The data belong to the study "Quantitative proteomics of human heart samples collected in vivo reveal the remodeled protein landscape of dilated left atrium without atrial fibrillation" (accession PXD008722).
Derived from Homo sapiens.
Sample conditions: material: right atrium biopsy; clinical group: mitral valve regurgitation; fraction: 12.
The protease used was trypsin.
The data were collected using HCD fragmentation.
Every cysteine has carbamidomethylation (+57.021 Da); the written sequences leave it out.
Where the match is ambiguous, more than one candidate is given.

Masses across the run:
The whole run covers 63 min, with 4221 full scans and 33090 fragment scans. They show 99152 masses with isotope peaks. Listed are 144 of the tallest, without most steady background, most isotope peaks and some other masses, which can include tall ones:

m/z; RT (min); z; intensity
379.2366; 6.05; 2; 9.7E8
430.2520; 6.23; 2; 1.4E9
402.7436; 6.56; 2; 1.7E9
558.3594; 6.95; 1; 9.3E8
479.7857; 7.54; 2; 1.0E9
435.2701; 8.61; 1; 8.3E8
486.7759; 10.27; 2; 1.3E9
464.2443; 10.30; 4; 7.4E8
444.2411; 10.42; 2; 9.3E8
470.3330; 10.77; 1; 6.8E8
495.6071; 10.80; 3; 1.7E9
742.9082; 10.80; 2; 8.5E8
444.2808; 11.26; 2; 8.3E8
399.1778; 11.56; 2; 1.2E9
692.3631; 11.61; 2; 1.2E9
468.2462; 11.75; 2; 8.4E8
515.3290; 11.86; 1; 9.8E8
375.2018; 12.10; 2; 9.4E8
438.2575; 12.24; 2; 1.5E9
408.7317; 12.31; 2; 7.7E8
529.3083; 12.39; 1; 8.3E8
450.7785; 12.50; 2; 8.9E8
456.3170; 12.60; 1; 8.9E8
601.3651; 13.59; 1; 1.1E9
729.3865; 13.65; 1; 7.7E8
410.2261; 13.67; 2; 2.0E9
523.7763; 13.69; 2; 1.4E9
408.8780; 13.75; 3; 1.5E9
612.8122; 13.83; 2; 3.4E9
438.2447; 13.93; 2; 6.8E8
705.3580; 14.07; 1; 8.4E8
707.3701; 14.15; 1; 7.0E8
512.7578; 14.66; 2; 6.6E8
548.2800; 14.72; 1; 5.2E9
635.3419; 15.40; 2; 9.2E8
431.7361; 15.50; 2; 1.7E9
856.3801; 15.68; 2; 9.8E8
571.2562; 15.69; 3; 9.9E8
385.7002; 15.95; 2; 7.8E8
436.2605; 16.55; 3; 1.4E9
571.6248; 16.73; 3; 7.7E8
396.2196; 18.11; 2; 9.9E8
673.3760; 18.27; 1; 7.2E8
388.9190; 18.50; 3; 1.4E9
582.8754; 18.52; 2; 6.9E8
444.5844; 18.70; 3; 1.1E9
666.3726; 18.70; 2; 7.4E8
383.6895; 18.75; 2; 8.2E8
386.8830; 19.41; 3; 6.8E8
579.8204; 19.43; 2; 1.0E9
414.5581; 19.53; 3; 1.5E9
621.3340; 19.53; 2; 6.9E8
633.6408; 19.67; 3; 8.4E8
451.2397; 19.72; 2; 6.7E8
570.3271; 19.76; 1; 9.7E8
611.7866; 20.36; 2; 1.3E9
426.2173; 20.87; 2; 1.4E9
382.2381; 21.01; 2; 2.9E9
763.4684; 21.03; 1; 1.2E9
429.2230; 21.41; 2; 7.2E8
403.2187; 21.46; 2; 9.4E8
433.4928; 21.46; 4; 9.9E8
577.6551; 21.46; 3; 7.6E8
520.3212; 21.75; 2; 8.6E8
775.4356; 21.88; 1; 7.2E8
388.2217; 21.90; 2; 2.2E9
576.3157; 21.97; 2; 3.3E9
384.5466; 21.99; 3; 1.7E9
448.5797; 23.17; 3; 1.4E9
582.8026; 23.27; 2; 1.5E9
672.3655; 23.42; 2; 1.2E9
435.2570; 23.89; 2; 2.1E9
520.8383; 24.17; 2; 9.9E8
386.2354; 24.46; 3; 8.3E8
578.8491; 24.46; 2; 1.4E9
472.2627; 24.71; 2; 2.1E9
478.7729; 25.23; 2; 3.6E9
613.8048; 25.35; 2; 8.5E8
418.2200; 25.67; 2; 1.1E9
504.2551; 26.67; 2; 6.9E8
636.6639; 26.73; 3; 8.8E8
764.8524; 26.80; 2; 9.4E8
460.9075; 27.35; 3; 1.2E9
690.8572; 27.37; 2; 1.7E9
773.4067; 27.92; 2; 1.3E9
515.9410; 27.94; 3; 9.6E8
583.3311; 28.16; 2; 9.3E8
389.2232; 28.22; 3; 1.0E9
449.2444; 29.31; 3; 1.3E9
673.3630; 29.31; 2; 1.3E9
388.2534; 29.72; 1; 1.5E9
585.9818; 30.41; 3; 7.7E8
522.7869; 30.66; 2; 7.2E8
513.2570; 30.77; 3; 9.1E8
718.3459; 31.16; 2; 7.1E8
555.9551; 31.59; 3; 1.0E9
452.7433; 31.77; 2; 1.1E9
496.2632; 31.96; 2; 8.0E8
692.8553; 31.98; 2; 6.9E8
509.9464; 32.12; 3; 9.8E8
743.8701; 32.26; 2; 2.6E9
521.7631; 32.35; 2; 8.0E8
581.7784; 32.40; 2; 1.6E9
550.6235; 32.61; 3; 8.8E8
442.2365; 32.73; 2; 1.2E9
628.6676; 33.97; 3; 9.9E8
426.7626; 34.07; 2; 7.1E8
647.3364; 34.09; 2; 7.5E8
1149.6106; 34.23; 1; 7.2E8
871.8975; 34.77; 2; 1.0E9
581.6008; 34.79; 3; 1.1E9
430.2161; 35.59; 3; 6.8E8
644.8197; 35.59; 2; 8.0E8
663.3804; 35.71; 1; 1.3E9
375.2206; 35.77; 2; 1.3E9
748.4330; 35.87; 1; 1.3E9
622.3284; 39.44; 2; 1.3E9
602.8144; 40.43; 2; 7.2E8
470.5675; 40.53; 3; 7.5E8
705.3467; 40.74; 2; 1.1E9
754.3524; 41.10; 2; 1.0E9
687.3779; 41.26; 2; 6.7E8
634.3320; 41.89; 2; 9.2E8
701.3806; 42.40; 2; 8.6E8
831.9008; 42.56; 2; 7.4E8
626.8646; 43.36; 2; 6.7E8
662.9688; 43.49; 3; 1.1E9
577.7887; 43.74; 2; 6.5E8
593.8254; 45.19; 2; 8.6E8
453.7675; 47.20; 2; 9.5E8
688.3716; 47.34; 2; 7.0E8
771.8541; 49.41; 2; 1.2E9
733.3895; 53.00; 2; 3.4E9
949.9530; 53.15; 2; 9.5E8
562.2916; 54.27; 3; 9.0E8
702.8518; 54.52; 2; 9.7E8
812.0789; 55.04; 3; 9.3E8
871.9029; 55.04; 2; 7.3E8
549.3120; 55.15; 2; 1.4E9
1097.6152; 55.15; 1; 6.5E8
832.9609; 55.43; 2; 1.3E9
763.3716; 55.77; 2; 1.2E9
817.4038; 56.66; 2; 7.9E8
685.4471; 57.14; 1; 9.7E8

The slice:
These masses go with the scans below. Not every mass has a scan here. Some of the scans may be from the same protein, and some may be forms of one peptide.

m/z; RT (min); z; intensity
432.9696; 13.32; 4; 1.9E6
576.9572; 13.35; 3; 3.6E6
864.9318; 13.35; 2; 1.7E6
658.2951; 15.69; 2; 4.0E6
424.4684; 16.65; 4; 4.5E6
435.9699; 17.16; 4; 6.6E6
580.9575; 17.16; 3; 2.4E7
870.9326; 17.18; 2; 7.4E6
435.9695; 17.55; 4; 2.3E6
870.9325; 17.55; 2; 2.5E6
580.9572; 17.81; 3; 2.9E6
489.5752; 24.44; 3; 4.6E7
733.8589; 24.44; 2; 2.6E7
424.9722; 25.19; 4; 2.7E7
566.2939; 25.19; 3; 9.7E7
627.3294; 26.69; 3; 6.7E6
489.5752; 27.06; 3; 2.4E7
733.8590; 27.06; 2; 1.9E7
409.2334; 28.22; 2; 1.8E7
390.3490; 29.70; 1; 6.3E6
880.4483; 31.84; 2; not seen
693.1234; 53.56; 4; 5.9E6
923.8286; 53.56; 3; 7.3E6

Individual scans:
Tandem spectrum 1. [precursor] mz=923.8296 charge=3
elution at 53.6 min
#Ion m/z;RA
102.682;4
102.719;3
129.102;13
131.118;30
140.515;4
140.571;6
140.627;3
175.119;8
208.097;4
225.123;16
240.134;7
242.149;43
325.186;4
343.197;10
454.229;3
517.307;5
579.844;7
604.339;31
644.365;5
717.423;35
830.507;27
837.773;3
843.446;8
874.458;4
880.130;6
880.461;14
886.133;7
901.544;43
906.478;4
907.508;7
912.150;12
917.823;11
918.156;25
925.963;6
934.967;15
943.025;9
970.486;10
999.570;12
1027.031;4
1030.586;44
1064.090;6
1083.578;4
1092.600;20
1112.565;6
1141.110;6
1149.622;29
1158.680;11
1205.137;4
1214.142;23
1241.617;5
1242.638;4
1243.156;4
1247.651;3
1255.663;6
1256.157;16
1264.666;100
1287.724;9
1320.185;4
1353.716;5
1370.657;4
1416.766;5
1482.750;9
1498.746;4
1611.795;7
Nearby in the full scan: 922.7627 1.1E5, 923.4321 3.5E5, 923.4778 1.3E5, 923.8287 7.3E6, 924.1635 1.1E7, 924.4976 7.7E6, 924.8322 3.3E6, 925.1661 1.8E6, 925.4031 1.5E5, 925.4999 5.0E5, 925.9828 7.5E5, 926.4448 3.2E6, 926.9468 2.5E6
Assignments:
175.119 → y(1) +R
517.307 → y(4) +QLT
604.339 → y(5) +S
717.423 → y(6) +I
830.507 → y(7) +L
901.544 → y(8) +A
1030.586 → y(9) +E
1158.680 → y(10) +K
579.844 → y(10) 2+
1287.724 → y(11) +E
644.365 → y(11) 2+
1416.766 → y(12) +E
907.508 → y(15) 2+ +RQL
943.025 → y(16) 2+ +A
999.570 → y(17) 2+ +L
1064.090 → y(18) 2+ +E
1092.600 → y(19) 2+ +G
1149.622 → y(20) 2+ +N
1214.142 → y(21) 2+ +E
1264.666 → y(22) 2+ +T
843.446 → y(22) 3+
886.133 → y(23) 3+ +Q
242.149 → b(2) +LQ
343.197 → b(3) +T
1112.565 → b(10)
1353.716 → b(12) +QL
1482.750 → b(13) +E
1611.795 → b(14) +E
934.967 → b(16) 2+ +KE
970.486 → b(17) 2+ +A
1027.031 → b(18) 2+ +L
1083.578 → b(19) 2+ +I
1247.651 → b(22) 2+ +SQL
1141.110 → y(20)-NH3 2+
1205.137 → y(21)-H2O 2+
1255.663 → y(22)-H2O 2+
1256.157 → y(22)-NH3 2+
1320.185 → y(23)-NH3 2+
225.123 → b(2)-NH3
325.186 → b(3)-H2O
454.229 → b(4)-H2O
925.963 → b(16)-H2O 2+
917.823 → parent-H2O 3+
918.156 → parent-NH3 3+
Leading candidate: LQTENGELARQLEEKEALISQLTR
Confidence: secure, 99%

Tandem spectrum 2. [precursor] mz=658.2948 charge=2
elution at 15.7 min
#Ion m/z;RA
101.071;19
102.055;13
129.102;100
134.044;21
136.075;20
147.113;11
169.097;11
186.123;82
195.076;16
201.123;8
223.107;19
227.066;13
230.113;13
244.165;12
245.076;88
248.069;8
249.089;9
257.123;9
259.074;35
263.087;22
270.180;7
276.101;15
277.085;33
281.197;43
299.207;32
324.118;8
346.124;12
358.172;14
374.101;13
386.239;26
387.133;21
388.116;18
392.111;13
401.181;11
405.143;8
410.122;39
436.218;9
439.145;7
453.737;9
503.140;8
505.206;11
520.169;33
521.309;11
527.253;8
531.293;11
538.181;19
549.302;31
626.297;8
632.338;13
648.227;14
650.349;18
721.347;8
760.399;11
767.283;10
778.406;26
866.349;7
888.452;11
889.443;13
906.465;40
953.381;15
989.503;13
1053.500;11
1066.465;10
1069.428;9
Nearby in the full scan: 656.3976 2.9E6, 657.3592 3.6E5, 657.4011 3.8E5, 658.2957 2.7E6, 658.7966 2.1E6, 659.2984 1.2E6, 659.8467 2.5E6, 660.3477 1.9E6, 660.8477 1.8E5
Assignments:
134.044 → y(1) +D
263.087 → y(2) +E
410.122 → y(3) +M(ox)
538.181 → y(4) +Q
767.283 → y(6) +TQ
186.123 → b(2) +GK
299.207 → b(3) +L
386.239 → b(4) +S
549.302 → b(5) +Y
650.349 → b(6) +T
778.406 → b(7) +Q
906.465 → b(8) +Q
453.737 → b(8) 2+
1053.500 → b(9) +M(ox)
527.253 → b(9) 2+
245.076 → y(2)-H2O
346.124 → y(3)-CH4SO
392.111 → y(3)-H2O
520.169 → y(4)-H2O
648.227 → y(5)-H2O
866.349 → y(7)-CH4SO
953.381 → y(8)-CH4SO
1066.465 → y(9)-CH4SO
169.097 → b(2)-NH3
281.197 → b(3)-H2O
531.293 → b(5)-H2O
632.338 → b(6)-H2O
760.399 → b(7)-H2O
888.452 → b(8)-H2O
889.443 → b(8)-NH3
989.503 → b(9)-CH4SO
521.309 → a(5)
626.297 → parent-CH4SO 2+
201.123 → int(LS)
230.113 → int(TQ)
249.089 → int(M(ox)E-CO)
257.123 → int(QQ)
259.074 → int(M(ox)E-H2O)
276.101 → int(QM(ox))
277.085 → int(M(ox)E)
358.172 → int(TQQ)
387.133 → int(QM(ox)E-H2O)
405.143 → int(QM(ox)E)
505.206 → int(TQQM(ox))
101.071 → Q immonium
102.055 → E immonium
136.075 → Y immonium
Leading candidate: GKLSYTQQM(ox)ED
Confidence: secure, 99%

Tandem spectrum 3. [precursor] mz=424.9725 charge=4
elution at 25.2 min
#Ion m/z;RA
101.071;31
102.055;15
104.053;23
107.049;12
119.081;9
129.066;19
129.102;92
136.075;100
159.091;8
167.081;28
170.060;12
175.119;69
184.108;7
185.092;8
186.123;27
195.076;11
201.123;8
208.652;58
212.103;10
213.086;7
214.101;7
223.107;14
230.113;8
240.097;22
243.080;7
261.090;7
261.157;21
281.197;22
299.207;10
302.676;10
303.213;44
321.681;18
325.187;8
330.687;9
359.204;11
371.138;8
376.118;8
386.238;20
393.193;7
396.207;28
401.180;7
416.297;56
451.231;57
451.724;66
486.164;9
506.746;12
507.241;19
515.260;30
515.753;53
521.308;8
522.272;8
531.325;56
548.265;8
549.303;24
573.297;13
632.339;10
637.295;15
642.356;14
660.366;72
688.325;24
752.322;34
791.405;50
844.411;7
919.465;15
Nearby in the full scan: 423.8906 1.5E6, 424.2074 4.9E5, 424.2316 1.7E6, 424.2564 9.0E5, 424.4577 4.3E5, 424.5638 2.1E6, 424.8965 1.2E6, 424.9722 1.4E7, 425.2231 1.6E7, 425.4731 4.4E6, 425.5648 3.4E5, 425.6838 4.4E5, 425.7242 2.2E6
Against scan 2, this peptide measures about 381.29 Da heavier. The peaks in common include that scan's b(2), b(3), b(4) and b(5). Moved by the same mass: that scan's y(3) to 791.405 (y(6) here), y(4) to 919.465 (y(7) here).
Assignments:
175.119 → y(1) +R
303.213 → y(2) +K
416.297 → y(3) +L
208.652 → y(3) 2+
531.325 → y(4) +D
660.366 → y(5) +E
330.687 → y(5) 2+
791.405 → y(6) +M
396.207 → y(6) 2+
919.465 → y(7) +Q
186.123 → b(2) +GK
299.207 → b(3) +L
386.238 → b(4) +S
549.303 → b(5) +Y
642.356 → y(5)-H2O
321.681 → y(5)-H2O 2+
451.231 → y(7)-H2O 2+
451.724 → y(7)-NH3 2+
515.260 → y(8)-H2O 2+
515.753 → y(8)-NH3 2+
281.197 → b(3)-H2O
632.339 → b(6)-H2O
521.308 → a(5)
201.123 → int(LS)
212.103 → int(TQ-H2O)
230.113 → int(TQ)
243.080 → int(ME-H2O)
261.090 → int(ME)
376.118 → int(MED)
101.071 → Q immonium
102.055 → E immonium
104.053 → M immonium
136.075 → Y immonium
Leading candidate: GKLSYTQQMEDLKR
Confidence: secure, 99%

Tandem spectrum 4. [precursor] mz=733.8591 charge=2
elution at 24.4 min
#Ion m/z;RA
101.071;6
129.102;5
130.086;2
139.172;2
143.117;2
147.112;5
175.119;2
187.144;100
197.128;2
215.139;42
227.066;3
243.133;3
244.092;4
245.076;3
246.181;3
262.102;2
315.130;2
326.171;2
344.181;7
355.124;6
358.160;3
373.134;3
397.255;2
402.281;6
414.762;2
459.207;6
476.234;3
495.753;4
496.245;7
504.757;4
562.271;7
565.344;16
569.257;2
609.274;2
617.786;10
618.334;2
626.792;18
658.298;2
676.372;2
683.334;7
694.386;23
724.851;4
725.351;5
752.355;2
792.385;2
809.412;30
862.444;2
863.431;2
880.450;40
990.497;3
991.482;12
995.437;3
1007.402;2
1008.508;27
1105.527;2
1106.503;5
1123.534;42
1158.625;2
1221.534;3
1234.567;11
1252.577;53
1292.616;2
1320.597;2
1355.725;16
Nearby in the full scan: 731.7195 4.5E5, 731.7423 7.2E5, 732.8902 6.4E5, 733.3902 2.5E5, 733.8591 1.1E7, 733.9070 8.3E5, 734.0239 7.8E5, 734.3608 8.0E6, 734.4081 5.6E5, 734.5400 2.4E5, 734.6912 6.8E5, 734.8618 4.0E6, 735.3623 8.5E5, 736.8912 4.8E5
Assignments:
147.112 → y(1) +K
246.181 → y(2) +V
402.281 → y(3) +R
565.344 → y(4) +Y
694.386 → y(5) +E
809.412 → y(6) +N(deam)
880.450 → y(7) +A
1008.508 → y(8) +Q
504.757 → y(8) 2+
1123.534 → y(9) +D
562.271 → y(9) 2+
1252.577 → y(10) +E
626.792 → y(10) 2+
683.334 → y(11) 2+ +L
215.139 → b(2) +TL
344.181 → b(3) +E
459.207 → b(4) +D
658.298 → b(6) +QA
1221.534 → b(10)
1320.597 → b(11) +V
129.102 → y(1)-H2O
130.086 → y(1)-NH3
676.372 → y(5)-H2O
792.385 → y(6)-NH3
862.444 → y(7)-H2O
863.431 → y(7)-NH3
990.497 → y(8)-H2O
991.482 → y(8)-NH3
495.753 → y(8)-H2O 2+
496.245 → y(8)-NH3 2+
1105.527 → y(9)-H2O
1106.503 → y(9)-NH3
1234.567 → y(10)-H2O
617.786 → y(10)-H2O 2+
197.128 → b(2)-H2O
326.171 → b(3)-H2O
569.257 → b(5)-H2O
187.144 → a(2)
1292.616 → a(11)
724.851 → parent-H2O 2+
725.351 → parent-NH3 2+
227.066 → int(ED-H2O)
243.133 → int(LE)
244.092 → int(DQ)
245.076 → int(ED)
315.130 → int(DQA)
355.124 → int(EDQ-H2O)
358.160 → int(LED)
373.134 → int(EDQ)
101.071 → Q immonium
Leading candidate: TLEDQAN(deam)EYRVK
Confidence: secure, 99%

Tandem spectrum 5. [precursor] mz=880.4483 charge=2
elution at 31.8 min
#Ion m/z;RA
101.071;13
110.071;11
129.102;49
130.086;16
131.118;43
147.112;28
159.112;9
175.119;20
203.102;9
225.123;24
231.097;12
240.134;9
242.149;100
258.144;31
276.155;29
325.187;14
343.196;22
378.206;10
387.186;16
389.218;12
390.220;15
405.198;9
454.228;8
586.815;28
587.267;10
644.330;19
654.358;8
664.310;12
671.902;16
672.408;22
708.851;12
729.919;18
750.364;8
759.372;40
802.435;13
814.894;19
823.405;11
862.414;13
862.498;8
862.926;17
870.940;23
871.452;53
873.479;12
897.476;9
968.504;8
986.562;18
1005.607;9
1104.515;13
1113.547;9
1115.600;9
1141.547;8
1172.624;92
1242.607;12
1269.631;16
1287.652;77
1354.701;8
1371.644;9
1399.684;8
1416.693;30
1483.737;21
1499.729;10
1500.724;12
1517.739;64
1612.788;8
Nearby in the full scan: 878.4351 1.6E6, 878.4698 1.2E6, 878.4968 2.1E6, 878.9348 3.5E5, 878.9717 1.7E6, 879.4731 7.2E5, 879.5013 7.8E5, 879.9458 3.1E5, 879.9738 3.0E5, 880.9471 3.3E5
Assignments:
147.112 → y(1) +K
276.155 → y(2) +E
405.198 → y(3) +E
802.435 → y(6) +RQL
873.479 → y(7) +A
986.562 → y(8) +L
1115.600 → y(9) +E
1172.624 → y(10) +G
586.815 → y(10) 2+
1287.652 → y(11) +N(deam)
644.330 → y(11) 2+
1416.693 → y(12) +E
708.851 → y(12) 2+
1517.739 → y(13) +T
759.372 → y(13) 2+
823.405 → y(14) 2+ +Q
242.149 → b(2) +LQ
343.196 → b(3) +T
587.267 → b(5) +EN(deam)
1113.547 → b(10)
1354.701 → b(12) +QL
1483.737 → b(13) +E
1612.788 → b(14) +E
129.102 → y(1)-H2O
130.086 → y(1)-NH3
258.144 → y(2)-H2O
387.186 → y(3)-H2O
1269.631 → y(11)-H2O
1499.729 → y(13)-H2O
1500.724 → y(13)-NH3
750.364 → y(13)-H2O 2+
814.894 → y(14)-NH3 2+
225.123 → b(2)-NH3
325.187 → b(3)-H2O
454.228 → b(4)-H2O
870.940 → parent-H2O 2+
203.102 → int(TE-CO)
231.097 → int(TE)
101.071 → Q immonium
Leading candidate: LQTEN(deam)GELARQLEEK selected as M+1
Confidence: probable, 90%

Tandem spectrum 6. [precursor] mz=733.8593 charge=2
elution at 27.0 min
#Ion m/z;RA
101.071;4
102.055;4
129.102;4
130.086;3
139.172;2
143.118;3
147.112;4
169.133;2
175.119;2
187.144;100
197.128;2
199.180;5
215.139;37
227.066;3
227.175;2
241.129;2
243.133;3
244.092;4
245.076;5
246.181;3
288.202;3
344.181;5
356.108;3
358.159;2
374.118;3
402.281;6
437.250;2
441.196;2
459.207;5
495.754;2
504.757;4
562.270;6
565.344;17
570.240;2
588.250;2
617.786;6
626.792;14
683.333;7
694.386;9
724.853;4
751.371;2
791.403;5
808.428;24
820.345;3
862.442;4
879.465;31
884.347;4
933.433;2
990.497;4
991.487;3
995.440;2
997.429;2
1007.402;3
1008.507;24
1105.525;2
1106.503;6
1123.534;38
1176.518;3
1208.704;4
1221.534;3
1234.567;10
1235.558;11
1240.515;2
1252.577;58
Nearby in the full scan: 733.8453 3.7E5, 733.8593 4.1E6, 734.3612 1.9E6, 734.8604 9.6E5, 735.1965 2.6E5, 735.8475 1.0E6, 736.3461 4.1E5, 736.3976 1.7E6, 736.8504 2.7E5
The same precursor as scan 4, but 3 min later. A modification may sit on another residue here, which would move the fragments between the two sites. Shared peaks include scan 4's y(5), y(8), y(8) 2+, y(9), y(9) 2+, y(10), y(10) 2+ and y(11) 2+.
Assignments:
147.112 → y(1) +K
246.181 → y(2) +V
402.281 → y(3) +R
565.344 → y(4) +Y
694.386 → y(5) +E
808.428 → y(6) +N
879.465 → y(7) +A
1008.507 → y(8) +Q(deam)
504.757 → y(8) 2+
1123.534 → y(9) +D
562.270 → y(9) 2+
1252.577 → y(10) +E
626.792 → y(10) 2+
683.333 → y(11) 2+ +L
215.139 → b(2) +TL
344.181 → b(3) +E
459.207 → b(4) +D
588.250 → b(5) +Q(deam)
1221.534 → b(10)
129.102 → y(1)-H2O
130.086 → y(1)-NH3
791.403 → y(6)-NH3
862.442 → y(7)-NH3
990.497 → y(8)-H2O
991.487 → y(8)-NH3
495.754 → y(8)-H2O 2+
1105.525 → y(9)-H2O
1106.503 → y(9)-NH3
1234.567 → y(10)-H2O
1235.558 → y(10)-NH3
617.786 → y(10)-H2O 2+
197.128 → b(2)-H2O
441.196 → b(4)-H2O
570.240 → b(5)-H2O
187.144 → a(2)
724.853 → parent-H2O 2+
227.066 → int(ED-H2O)
243.133 → int(LE)
244.092 → int(NE)
245.076 → int(ED)
356.108 → int(EDQ(deam)-H2O)
358.159 → int(LED)
374.118 → int(EDQ(deam))
102.055 → E immonium
Leading candidate: TLEDQ(deam)ANEYRVK
Confidence: secure, 99%

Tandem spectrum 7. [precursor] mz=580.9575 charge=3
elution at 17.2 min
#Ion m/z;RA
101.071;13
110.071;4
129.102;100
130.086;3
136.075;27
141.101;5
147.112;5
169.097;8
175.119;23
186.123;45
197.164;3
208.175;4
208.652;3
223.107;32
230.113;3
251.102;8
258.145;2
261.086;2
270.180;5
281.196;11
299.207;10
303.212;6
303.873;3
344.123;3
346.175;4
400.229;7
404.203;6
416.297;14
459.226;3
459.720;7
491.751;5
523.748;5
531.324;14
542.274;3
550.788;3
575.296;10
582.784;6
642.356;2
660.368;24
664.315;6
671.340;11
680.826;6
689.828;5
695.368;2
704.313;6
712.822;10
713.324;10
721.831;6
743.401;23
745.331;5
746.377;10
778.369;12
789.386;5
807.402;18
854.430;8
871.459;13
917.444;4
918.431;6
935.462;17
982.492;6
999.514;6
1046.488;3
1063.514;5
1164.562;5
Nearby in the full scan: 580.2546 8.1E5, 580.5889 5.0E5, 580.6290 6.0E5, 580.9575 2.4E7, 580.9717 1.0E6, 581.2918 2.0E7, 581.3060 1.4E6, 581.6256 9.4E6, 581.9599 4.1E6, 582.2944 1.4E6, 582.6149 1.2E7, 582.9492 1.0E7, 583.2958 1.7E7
Relative to scan 3, this peptide measures about 43.99 Da heavier. The peaks in common include that scan's b(2), b(3), y(1), y(2), y(3), y(3) 2+, y(4) and y(5).
Assignments:
175.119 → y(1) +R
303.212 → y(2) +K
416.297 → y(3) +L
208.652 → y(3) 2+
531.324 → y(4) +D
660.368 → y(5) +E
807.402 → y(6) +M(ox)
404.203 → y(6) 2+
935.462 → y(7) +Q
1063.514 → y(8) +Q
1164.562 → y(9) +T
582.784 → y(9) 2+
664.315 → y(10) 2+ +Y
721.831 → y(11) 2+ +S(fo)
778.369 → y(12) 2+ +L
186.123 → b(2) +GK
299.207 → b(3) +L
642.356 → y(5)-H2O
743.401 → y(6)-CH4SO
871.459 → y(7)-CH4SO
918.431 → y(7)-NH3
459.720 → y(7)-NH3 2+
999.514 → y(8)-CH4SO
1046.488 → y(8)-NH3
523.748 → y(8)-NH3 2+
550.788 → y(9)-CH4SO 2+
689.828 → y(11)-CH4SO 2+
712.822 → y(11)-H2O 2+
713.324 → y(11)-NH3 2+
746.377 → y(12)-CH4SO 2+
169.097 → b(2)-NH3
281.196 → b(3)-H2O
141.101 → b(3)-H2O 2+
917.444 → b(8)-NH3
459.226 → b(8)-NH3 2+
230.113 → int(TQ)
101.071 → Q immonium
136.075 → Y immonium
Leading candidate: GKLS(fo)YTQQM(ox)EDLKR
Confidence: probable, 90%

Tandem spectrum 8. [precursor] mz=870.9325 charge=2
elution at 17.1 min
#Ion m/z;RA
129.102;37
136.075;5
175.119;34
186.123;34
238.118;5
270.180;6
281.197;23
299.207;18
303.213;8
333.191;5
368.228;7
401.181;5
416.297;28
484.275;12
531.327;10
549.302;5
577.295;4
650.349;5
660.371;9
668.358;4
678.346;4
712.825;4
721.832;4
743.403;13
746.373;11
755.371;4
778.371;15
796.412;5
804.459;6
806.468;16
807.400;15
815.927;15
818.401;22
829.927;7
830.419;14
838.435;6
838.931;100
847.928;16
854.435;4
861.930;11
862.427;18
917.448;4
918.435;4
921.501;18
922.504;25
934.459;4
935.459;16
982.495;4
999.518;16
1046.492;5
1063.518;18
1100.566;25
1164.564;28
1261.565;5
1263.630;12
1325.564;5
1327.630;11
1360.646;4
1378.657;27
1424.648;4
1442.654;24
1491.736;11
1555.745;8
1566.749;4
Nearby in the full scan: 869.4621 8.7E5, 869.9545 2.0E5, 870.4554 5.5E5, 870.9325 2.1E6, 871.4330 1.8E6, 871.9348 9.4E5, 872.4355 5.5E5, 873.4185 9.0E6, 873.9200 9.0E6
Same neutral mass as scan 7, at another charge and at about the same time. Shared peaks include that scan's y(4), y(5), y(6), y(7), y(8), y(9), y(11) 2+ and y(12) 2+.
Assignments:
175.119 → y(1) +R
303.213 → y(2) +K
416.297 → y(3) +L
531.327 → y(4) +D
660.371 → y(5) +E
807.400 → y(6) +M(ox)
935.459 → y(7) +Q
1063.518 → y(8) +Q
1164.564 → y(9) +T
1327.630 → y(10) +Y
1442.654 → y(11) +S(fo)
721.832 → y(11) 2+
1555.745 → y(12) +L
778.371 → y(12) 2+
186.123 → b(2) +GK
299.207 → b(3) +L
577.295 → b(5) +S(fo)Y
678.346 → b(6) +T
934.459 → b(8) +QQ
1325.564 → b(11) +M(ox)ED
1566.749 → b(13) +LK
743.403 → y(6)-CH4SO
918.435 → y(7)-NH3
999.518 → y(8)-CH4SO
1046.492 → y(8)-NH3
1100.566 → y(9)-CH4SO
1263.630 → y(10)-CH4SO
1378.657 → y(11)-CH4SO
1424.648 → y(11)-H2O
712.825 → y(11)-H2O 2+
1491.736 → y(12)-CH4SO
746.373 → y(12)-CH4SO 2+
281.197 → b(3)-H2O
1261.565 → b(11)-CH4SO
549.302 → a(5)
650.349 → a(6)
838.931 → parent-CH4SO 2+
861.930 → parent-H2O 2+
136.075 → Y immonium
862.427 → parent-H2O 2+ isotope
Leading candidate: GKLS(fo)YTQQM(ox)EDLKR
Confidence: probable, 90%

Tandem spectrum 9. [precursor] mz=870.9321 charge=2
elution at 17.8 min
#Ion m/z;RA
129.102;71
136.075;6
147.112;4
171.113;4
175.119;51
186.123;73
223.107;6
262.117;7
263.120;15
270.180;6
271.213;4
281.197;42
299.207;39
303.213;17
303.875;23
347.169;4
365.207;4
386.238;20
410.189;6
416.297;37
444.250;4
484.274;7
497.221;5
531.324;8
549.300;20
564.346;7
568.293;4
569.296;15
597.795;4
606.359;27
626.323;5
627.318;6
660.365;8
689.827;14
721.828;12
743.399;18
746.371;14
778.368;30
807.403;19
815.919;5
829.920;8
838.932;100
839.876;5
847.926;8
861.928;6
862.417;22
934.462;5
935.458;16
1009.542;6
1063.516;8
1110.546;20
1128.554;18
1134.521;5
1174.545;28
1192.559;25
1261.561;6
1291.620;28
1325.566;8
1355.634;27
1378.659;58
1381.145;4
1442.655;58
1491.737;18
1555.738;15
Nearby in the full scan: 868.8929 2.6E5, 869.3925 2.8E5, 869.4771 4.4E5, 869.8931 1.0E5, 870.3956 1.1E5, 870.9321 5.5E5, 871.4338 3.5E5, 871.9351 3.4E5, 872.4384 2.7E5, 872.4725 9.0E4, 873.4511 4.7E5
The same precursor as scan 8. A modification may sit on another residue here, which would move the fragments between the two sites. Recurring here: that scan's y(5), y(6), y(7), y(8), y(11), y(11) 2+, y(12) and y(12) 2+.
Assignments:
175.119 → y(1) +R
303.213 → y(2) +K
416.297 → y(3) +L
531.324 → y(4) +D
660.365 → y(5) +E
807.403 → y(6) +M(ox)
935.458 → y(7) +Q
1063.516 → y(8) +Q
1192.559 → y(9) +T(fo)
1355.634 → y(10) +Y
1442.655 → y(11) +S
721.828 → y(11) 2+
1555.738 → y(12) +L
778.368 → y(12) 2+
186.123 → b(2) +GK
299.207 → b(3) +L
386.238 → b(4) +S
549.300 → b(5) +Y
934.462 → b(8) +T(fo)QQ
1325.566 → b(11) +M(ox)ED
743.399 → y(6)-CH4SO
1128.554 → y(9)-CH4SO
1174.545 → y(9)-H2O
1291.620 → y(10)-CH4SO
1378.659 → y(11)-CH4SO
689.827 → y(11)-CH4SO 2+
1491.737 → y(12)-CH4SO
746.371 → y(12)-CH4SO 2+
281.197 → b(3)-H2O
1261.561 → b(11)-CH4SO
271.213 → a(3)
838.932 → parent-CH4SO 2+
861.928 → parent-H2O 2+
862.417 → parent-NH3 2+
136.075 → Y immonium
Leading candidate: GKLSYT(fo)QQM(ox)EDLKR
Confidence: probable, 90%

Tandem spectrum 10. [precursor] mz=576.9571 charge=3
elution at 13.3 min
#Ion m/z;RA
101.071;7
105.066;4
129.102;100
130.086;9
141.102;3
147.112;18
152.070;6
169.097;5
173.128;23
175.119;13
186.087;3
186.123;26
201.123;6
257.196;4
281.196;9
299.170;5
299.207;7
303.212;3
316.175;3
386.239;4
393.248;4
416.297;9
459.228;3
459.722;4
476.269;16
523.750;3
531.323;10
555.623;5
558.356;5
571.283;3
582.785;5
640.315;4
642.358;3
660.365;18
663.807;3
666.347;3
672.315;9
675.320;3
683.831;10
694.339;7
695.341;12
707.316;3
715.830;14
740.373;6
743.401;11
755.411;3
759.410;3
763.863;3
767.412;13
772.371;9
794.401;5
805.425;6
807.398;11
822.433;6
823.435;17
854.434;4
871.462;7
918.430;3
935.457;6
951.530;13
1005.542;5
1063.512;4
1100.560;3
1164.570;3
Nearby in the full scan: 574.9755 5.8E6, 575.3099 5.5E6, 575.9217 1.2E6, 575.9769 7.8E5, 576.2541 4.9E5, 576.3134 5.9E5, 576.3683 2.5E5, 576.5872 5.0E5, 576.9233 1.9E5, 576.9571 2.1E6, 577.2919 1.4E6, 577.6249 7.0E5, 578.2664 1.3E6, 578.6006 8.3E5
Relative to scan 3, the neutral mass is about 31.99 Da heavier. Shared peaks include scan 3's b(2), b(3), b(4), y(1), y(2), y(3), y(4) and y(5).
Assignments:
175.119 → y(1) +R
303.212 → y(2) +K
416.297 → y(3) +L
531.323 → y(4) +D
660.365 → y(5) +E
672.315 → y(10) 2+
715.830 → y(11) 2+ +S
772.371 → y(12) 2+ +L
186.123 → b(2) +GK
299.207 → b(3) +L
386.239 → b(4) +S
642.358 → y(5)-H2O
663.807 → y(10)-NH3 2+
707.316 → y(11)-NH3 2+
763.863 → y(12)-NH3 2+
169.097 → b(2)-NH3
281.196 → b(3)-H2O
141.102 → b(3)-H2O 2+
571.283 → parent-NH3 3+
101.071 → Q immonium
Leading candidate: GKLSYTQQM(diox)EDLKR
Confidence: probable, 85%
Alternative assignments: something unlisted - outside chance, 15%

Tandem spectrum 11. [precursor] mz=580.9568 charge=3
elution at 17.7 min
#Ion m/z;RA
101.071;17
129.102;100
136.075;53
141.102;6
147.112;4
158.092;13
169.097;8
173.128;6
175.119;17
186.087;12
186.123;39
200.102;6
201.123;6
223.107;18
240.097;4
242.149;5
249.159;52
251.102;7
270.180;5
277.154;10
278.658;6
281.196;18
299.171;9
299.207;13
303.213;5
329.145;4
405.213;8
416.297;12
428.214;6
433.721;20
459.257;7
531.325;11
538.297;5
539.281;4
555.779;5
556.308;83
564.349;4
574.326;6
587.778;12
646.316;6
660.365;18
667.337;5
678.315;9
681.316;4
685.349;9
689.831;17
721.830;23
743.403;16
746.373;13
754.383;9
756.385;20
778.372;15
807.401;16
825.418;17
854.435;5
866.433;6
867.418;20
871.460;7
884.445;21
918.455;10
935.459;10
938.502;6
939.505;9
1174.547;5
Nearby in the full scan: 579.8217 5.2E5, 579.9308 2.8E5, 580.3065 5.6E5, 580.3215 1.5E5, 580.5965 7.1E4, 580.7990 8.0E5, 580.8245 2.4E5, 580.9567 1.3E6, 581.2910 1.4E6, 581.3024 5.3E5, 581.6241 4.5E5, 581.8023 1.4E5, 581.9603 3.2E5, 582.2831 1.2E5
Same neutral mass as scan 9, in a different charge state and at about the same time. Shared peaks include scan 9's y(2), y(3), y(4), y(5), y(6), y(7), y(11) 2+ and y(12) 2+.
Assignments:
175.119 → y(1) +R
303.213 → y(2) +K
416.297 → y(3) +L
531.325 → y(4) +D
660.365 → y(5) +E
807.401 → y(6) +M(ox)
935.459 → y(7) +Q
678.315 → y(10) 2+ +YT(fo)Q
721.830 → y(11) 2+ +S
778.372 → y(12) 2+ +L
186.123 → b(2) +GK
299.207 → b(3) +L
158.092 → y(1)-NH3
743.403 → y(6)-CH4SO
871.460 → y(7)-CH4SO
1174.547 → y(9)-H2O
587.778 → y(9)-H2O 2+
646.316 → y(10)-CH4SO 2+
689.831 → y(11)-CH4SO 2+
746.373 → y(12)-CH4SO 2+
169.097 → b(2)-NH3
281.196 → b(3)-H2O
141.102 → b(3)-H2O 2+
101.071 → Q immonium
136.075 → Y immonium
Leading candidate: GKLSYT(fo)QQM(ox)EDLKR
Confidence: favoured, 80%
Alternative assignments: GKLS(fo)YTQQM(ox)EDLKR - outside chance, 10%; something unlisted - outside chance, 10%

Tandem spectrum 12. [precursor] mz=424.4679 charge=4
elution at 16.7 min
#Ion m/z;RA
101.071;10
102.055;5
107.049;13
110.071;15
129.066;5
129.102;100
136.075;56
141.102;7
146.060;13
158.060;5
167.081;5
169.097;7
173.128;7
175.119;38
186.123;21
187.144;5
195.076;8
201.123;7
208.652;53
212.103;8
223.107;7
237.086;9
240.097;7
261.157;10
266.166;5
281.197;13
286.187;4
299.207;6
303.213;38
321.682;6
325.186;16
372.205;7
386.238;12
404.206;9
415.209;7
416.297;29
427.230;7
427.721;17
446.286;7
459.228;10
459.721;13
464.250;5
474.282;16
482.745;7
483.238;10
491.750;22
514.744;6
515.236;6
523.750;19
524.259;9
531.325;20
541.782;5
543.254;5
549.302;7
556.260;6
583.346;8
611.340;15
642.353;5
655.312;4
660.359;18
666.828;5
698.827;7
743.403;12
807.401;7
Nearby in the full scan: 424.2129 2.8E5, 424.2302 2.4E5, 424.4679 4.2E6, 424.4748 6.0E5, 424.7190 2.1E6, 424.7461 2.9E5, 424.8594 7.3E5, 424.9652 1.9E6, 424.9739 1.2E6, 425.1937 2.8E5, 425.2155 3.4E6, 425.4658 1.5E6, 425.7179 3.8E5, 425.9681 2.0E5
Relative to scan 3, this peptide measures about 2.02 Da lighter. Shared peaks include that scan's b(3), b(4), b(5), y(1), y(2), y(3), y(3) 2+ and y(4).
Assignments:
175.119 → y(1) +R
303.213 → y(2) +K
416.297 → y(3) +L
208.652 → y(3) 2+
531.325 → y(4) +D
266.166 → y(4) 2+
807.401 → y(6) +M(ox)E
404.206 → y(6) 2+
655.312 → y(10) 2+
698.827 → y(11) 2+ +S
186.123 → b(2) +GK
299.207 → b(3) +L
386.238 → b(4) +S
549.302 → b(5) +Y
286.187 → y(2)-NH3
642.353 → y(5)-H2O
321.682 → y(5)-H2O 2+
743.403 → y(6)-CH4SO
372.205 → y(6)-CH4SO 2+
459.228 → y(7)-H2O 2+
459.721 → y(7)-NH3 2+
523.750 → y(8)-NH3 2+
666.828 → y(11)-CH4SO 2+
169.097 → b(2)-NH3
281.197 → b(3)-H2O
141.102 → b(3)-H2O 2+
173.128 → int(LS-CO)
201.123 → int(LS)
212.103 → int(T(-h2o)Q)
101.071 → Q immonium
102.055 → E immonium
136.075 → Y immonium
Leading candidate: GKLSYT(-h2o)QQM(ox)EDLKR
Confidence: favoured, 70%
Alternative assignments: something unlisted - outside chance, 30%

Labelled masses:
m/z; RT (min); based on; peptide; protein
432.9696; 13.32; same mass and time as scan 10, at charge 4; GKLSYTQQM(diox)EDLKR; MYH6
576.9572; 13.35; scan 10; GKLSYTQQM(diox)EDLKR; MYH6
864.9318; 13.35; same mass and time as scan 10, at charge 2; GKLSYTQQM(diox)EDLKR; MYH6
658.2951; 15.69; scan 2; GKLSYTQQM(ox)ED; MYH6
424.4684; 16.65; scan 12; GKLSYT(-h2o)QQM(ox)EDLKR (uncertain); MYH6, if the peptide is right
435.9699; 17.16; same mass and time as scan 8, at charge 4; GKLS(fo)YTQQM(ox)EDLKR; MYH6
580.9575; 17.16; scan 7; GKLS(fo)YTQQM(ox)EDLKR; MYH6
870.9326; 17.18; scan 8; GKLS(fo)YTQQM(ox)EDLKR; MYH6
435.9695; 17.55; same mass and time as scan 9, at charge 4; GKLSYT(fo)QQM(ox)EDLKR; MYH6
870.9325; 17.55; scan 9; GKLSYT(fo)QQM(ox)EDLKR; MYH6
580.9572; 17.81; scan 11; GKLSYT(fo)QQM(ox)EDLKR (site uncertain); MYH6
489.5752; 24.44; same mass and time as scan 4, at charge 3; TLEDQAN(deam)EYRVK; MYH6
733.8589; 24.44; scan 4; TLEDQAN(deam)EYRVK; MYH6
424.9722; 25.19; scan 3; GKLSYTQQMEDLKR; MYH6
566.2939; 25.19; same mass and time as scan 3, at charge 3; GKLSYTQQMEDLKR; MYH6
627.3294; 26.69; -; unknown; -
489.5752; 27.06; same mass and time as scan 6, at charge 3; TLEDQ(deam)ANEYRVK; MYH6
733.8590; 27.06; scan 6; TLEDQ(deam)ANEYRVK; MYH6
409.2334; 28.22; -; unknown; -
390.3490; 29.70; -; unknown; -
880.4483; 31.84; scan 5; LQTEN(deam)GELARQLEEK selected as M+1; MYH6
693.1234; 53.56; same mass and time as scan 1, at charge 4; LQTENGELARQLEEKEALISQLTR; MYH6
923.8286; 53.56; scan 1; LQTENGELARQLEEKEALISQLTR; MYH6

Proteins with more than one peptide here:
- Scans 1, 2, 3, 4, 5, 6, 7, 8, 9, 10 and 11: 5 peptides of Myosin-6 (MYH6, P13533). These scans cover residues 1253-1264 and 1282-1319 of its 1939 residues. Scan 12 may belong here too.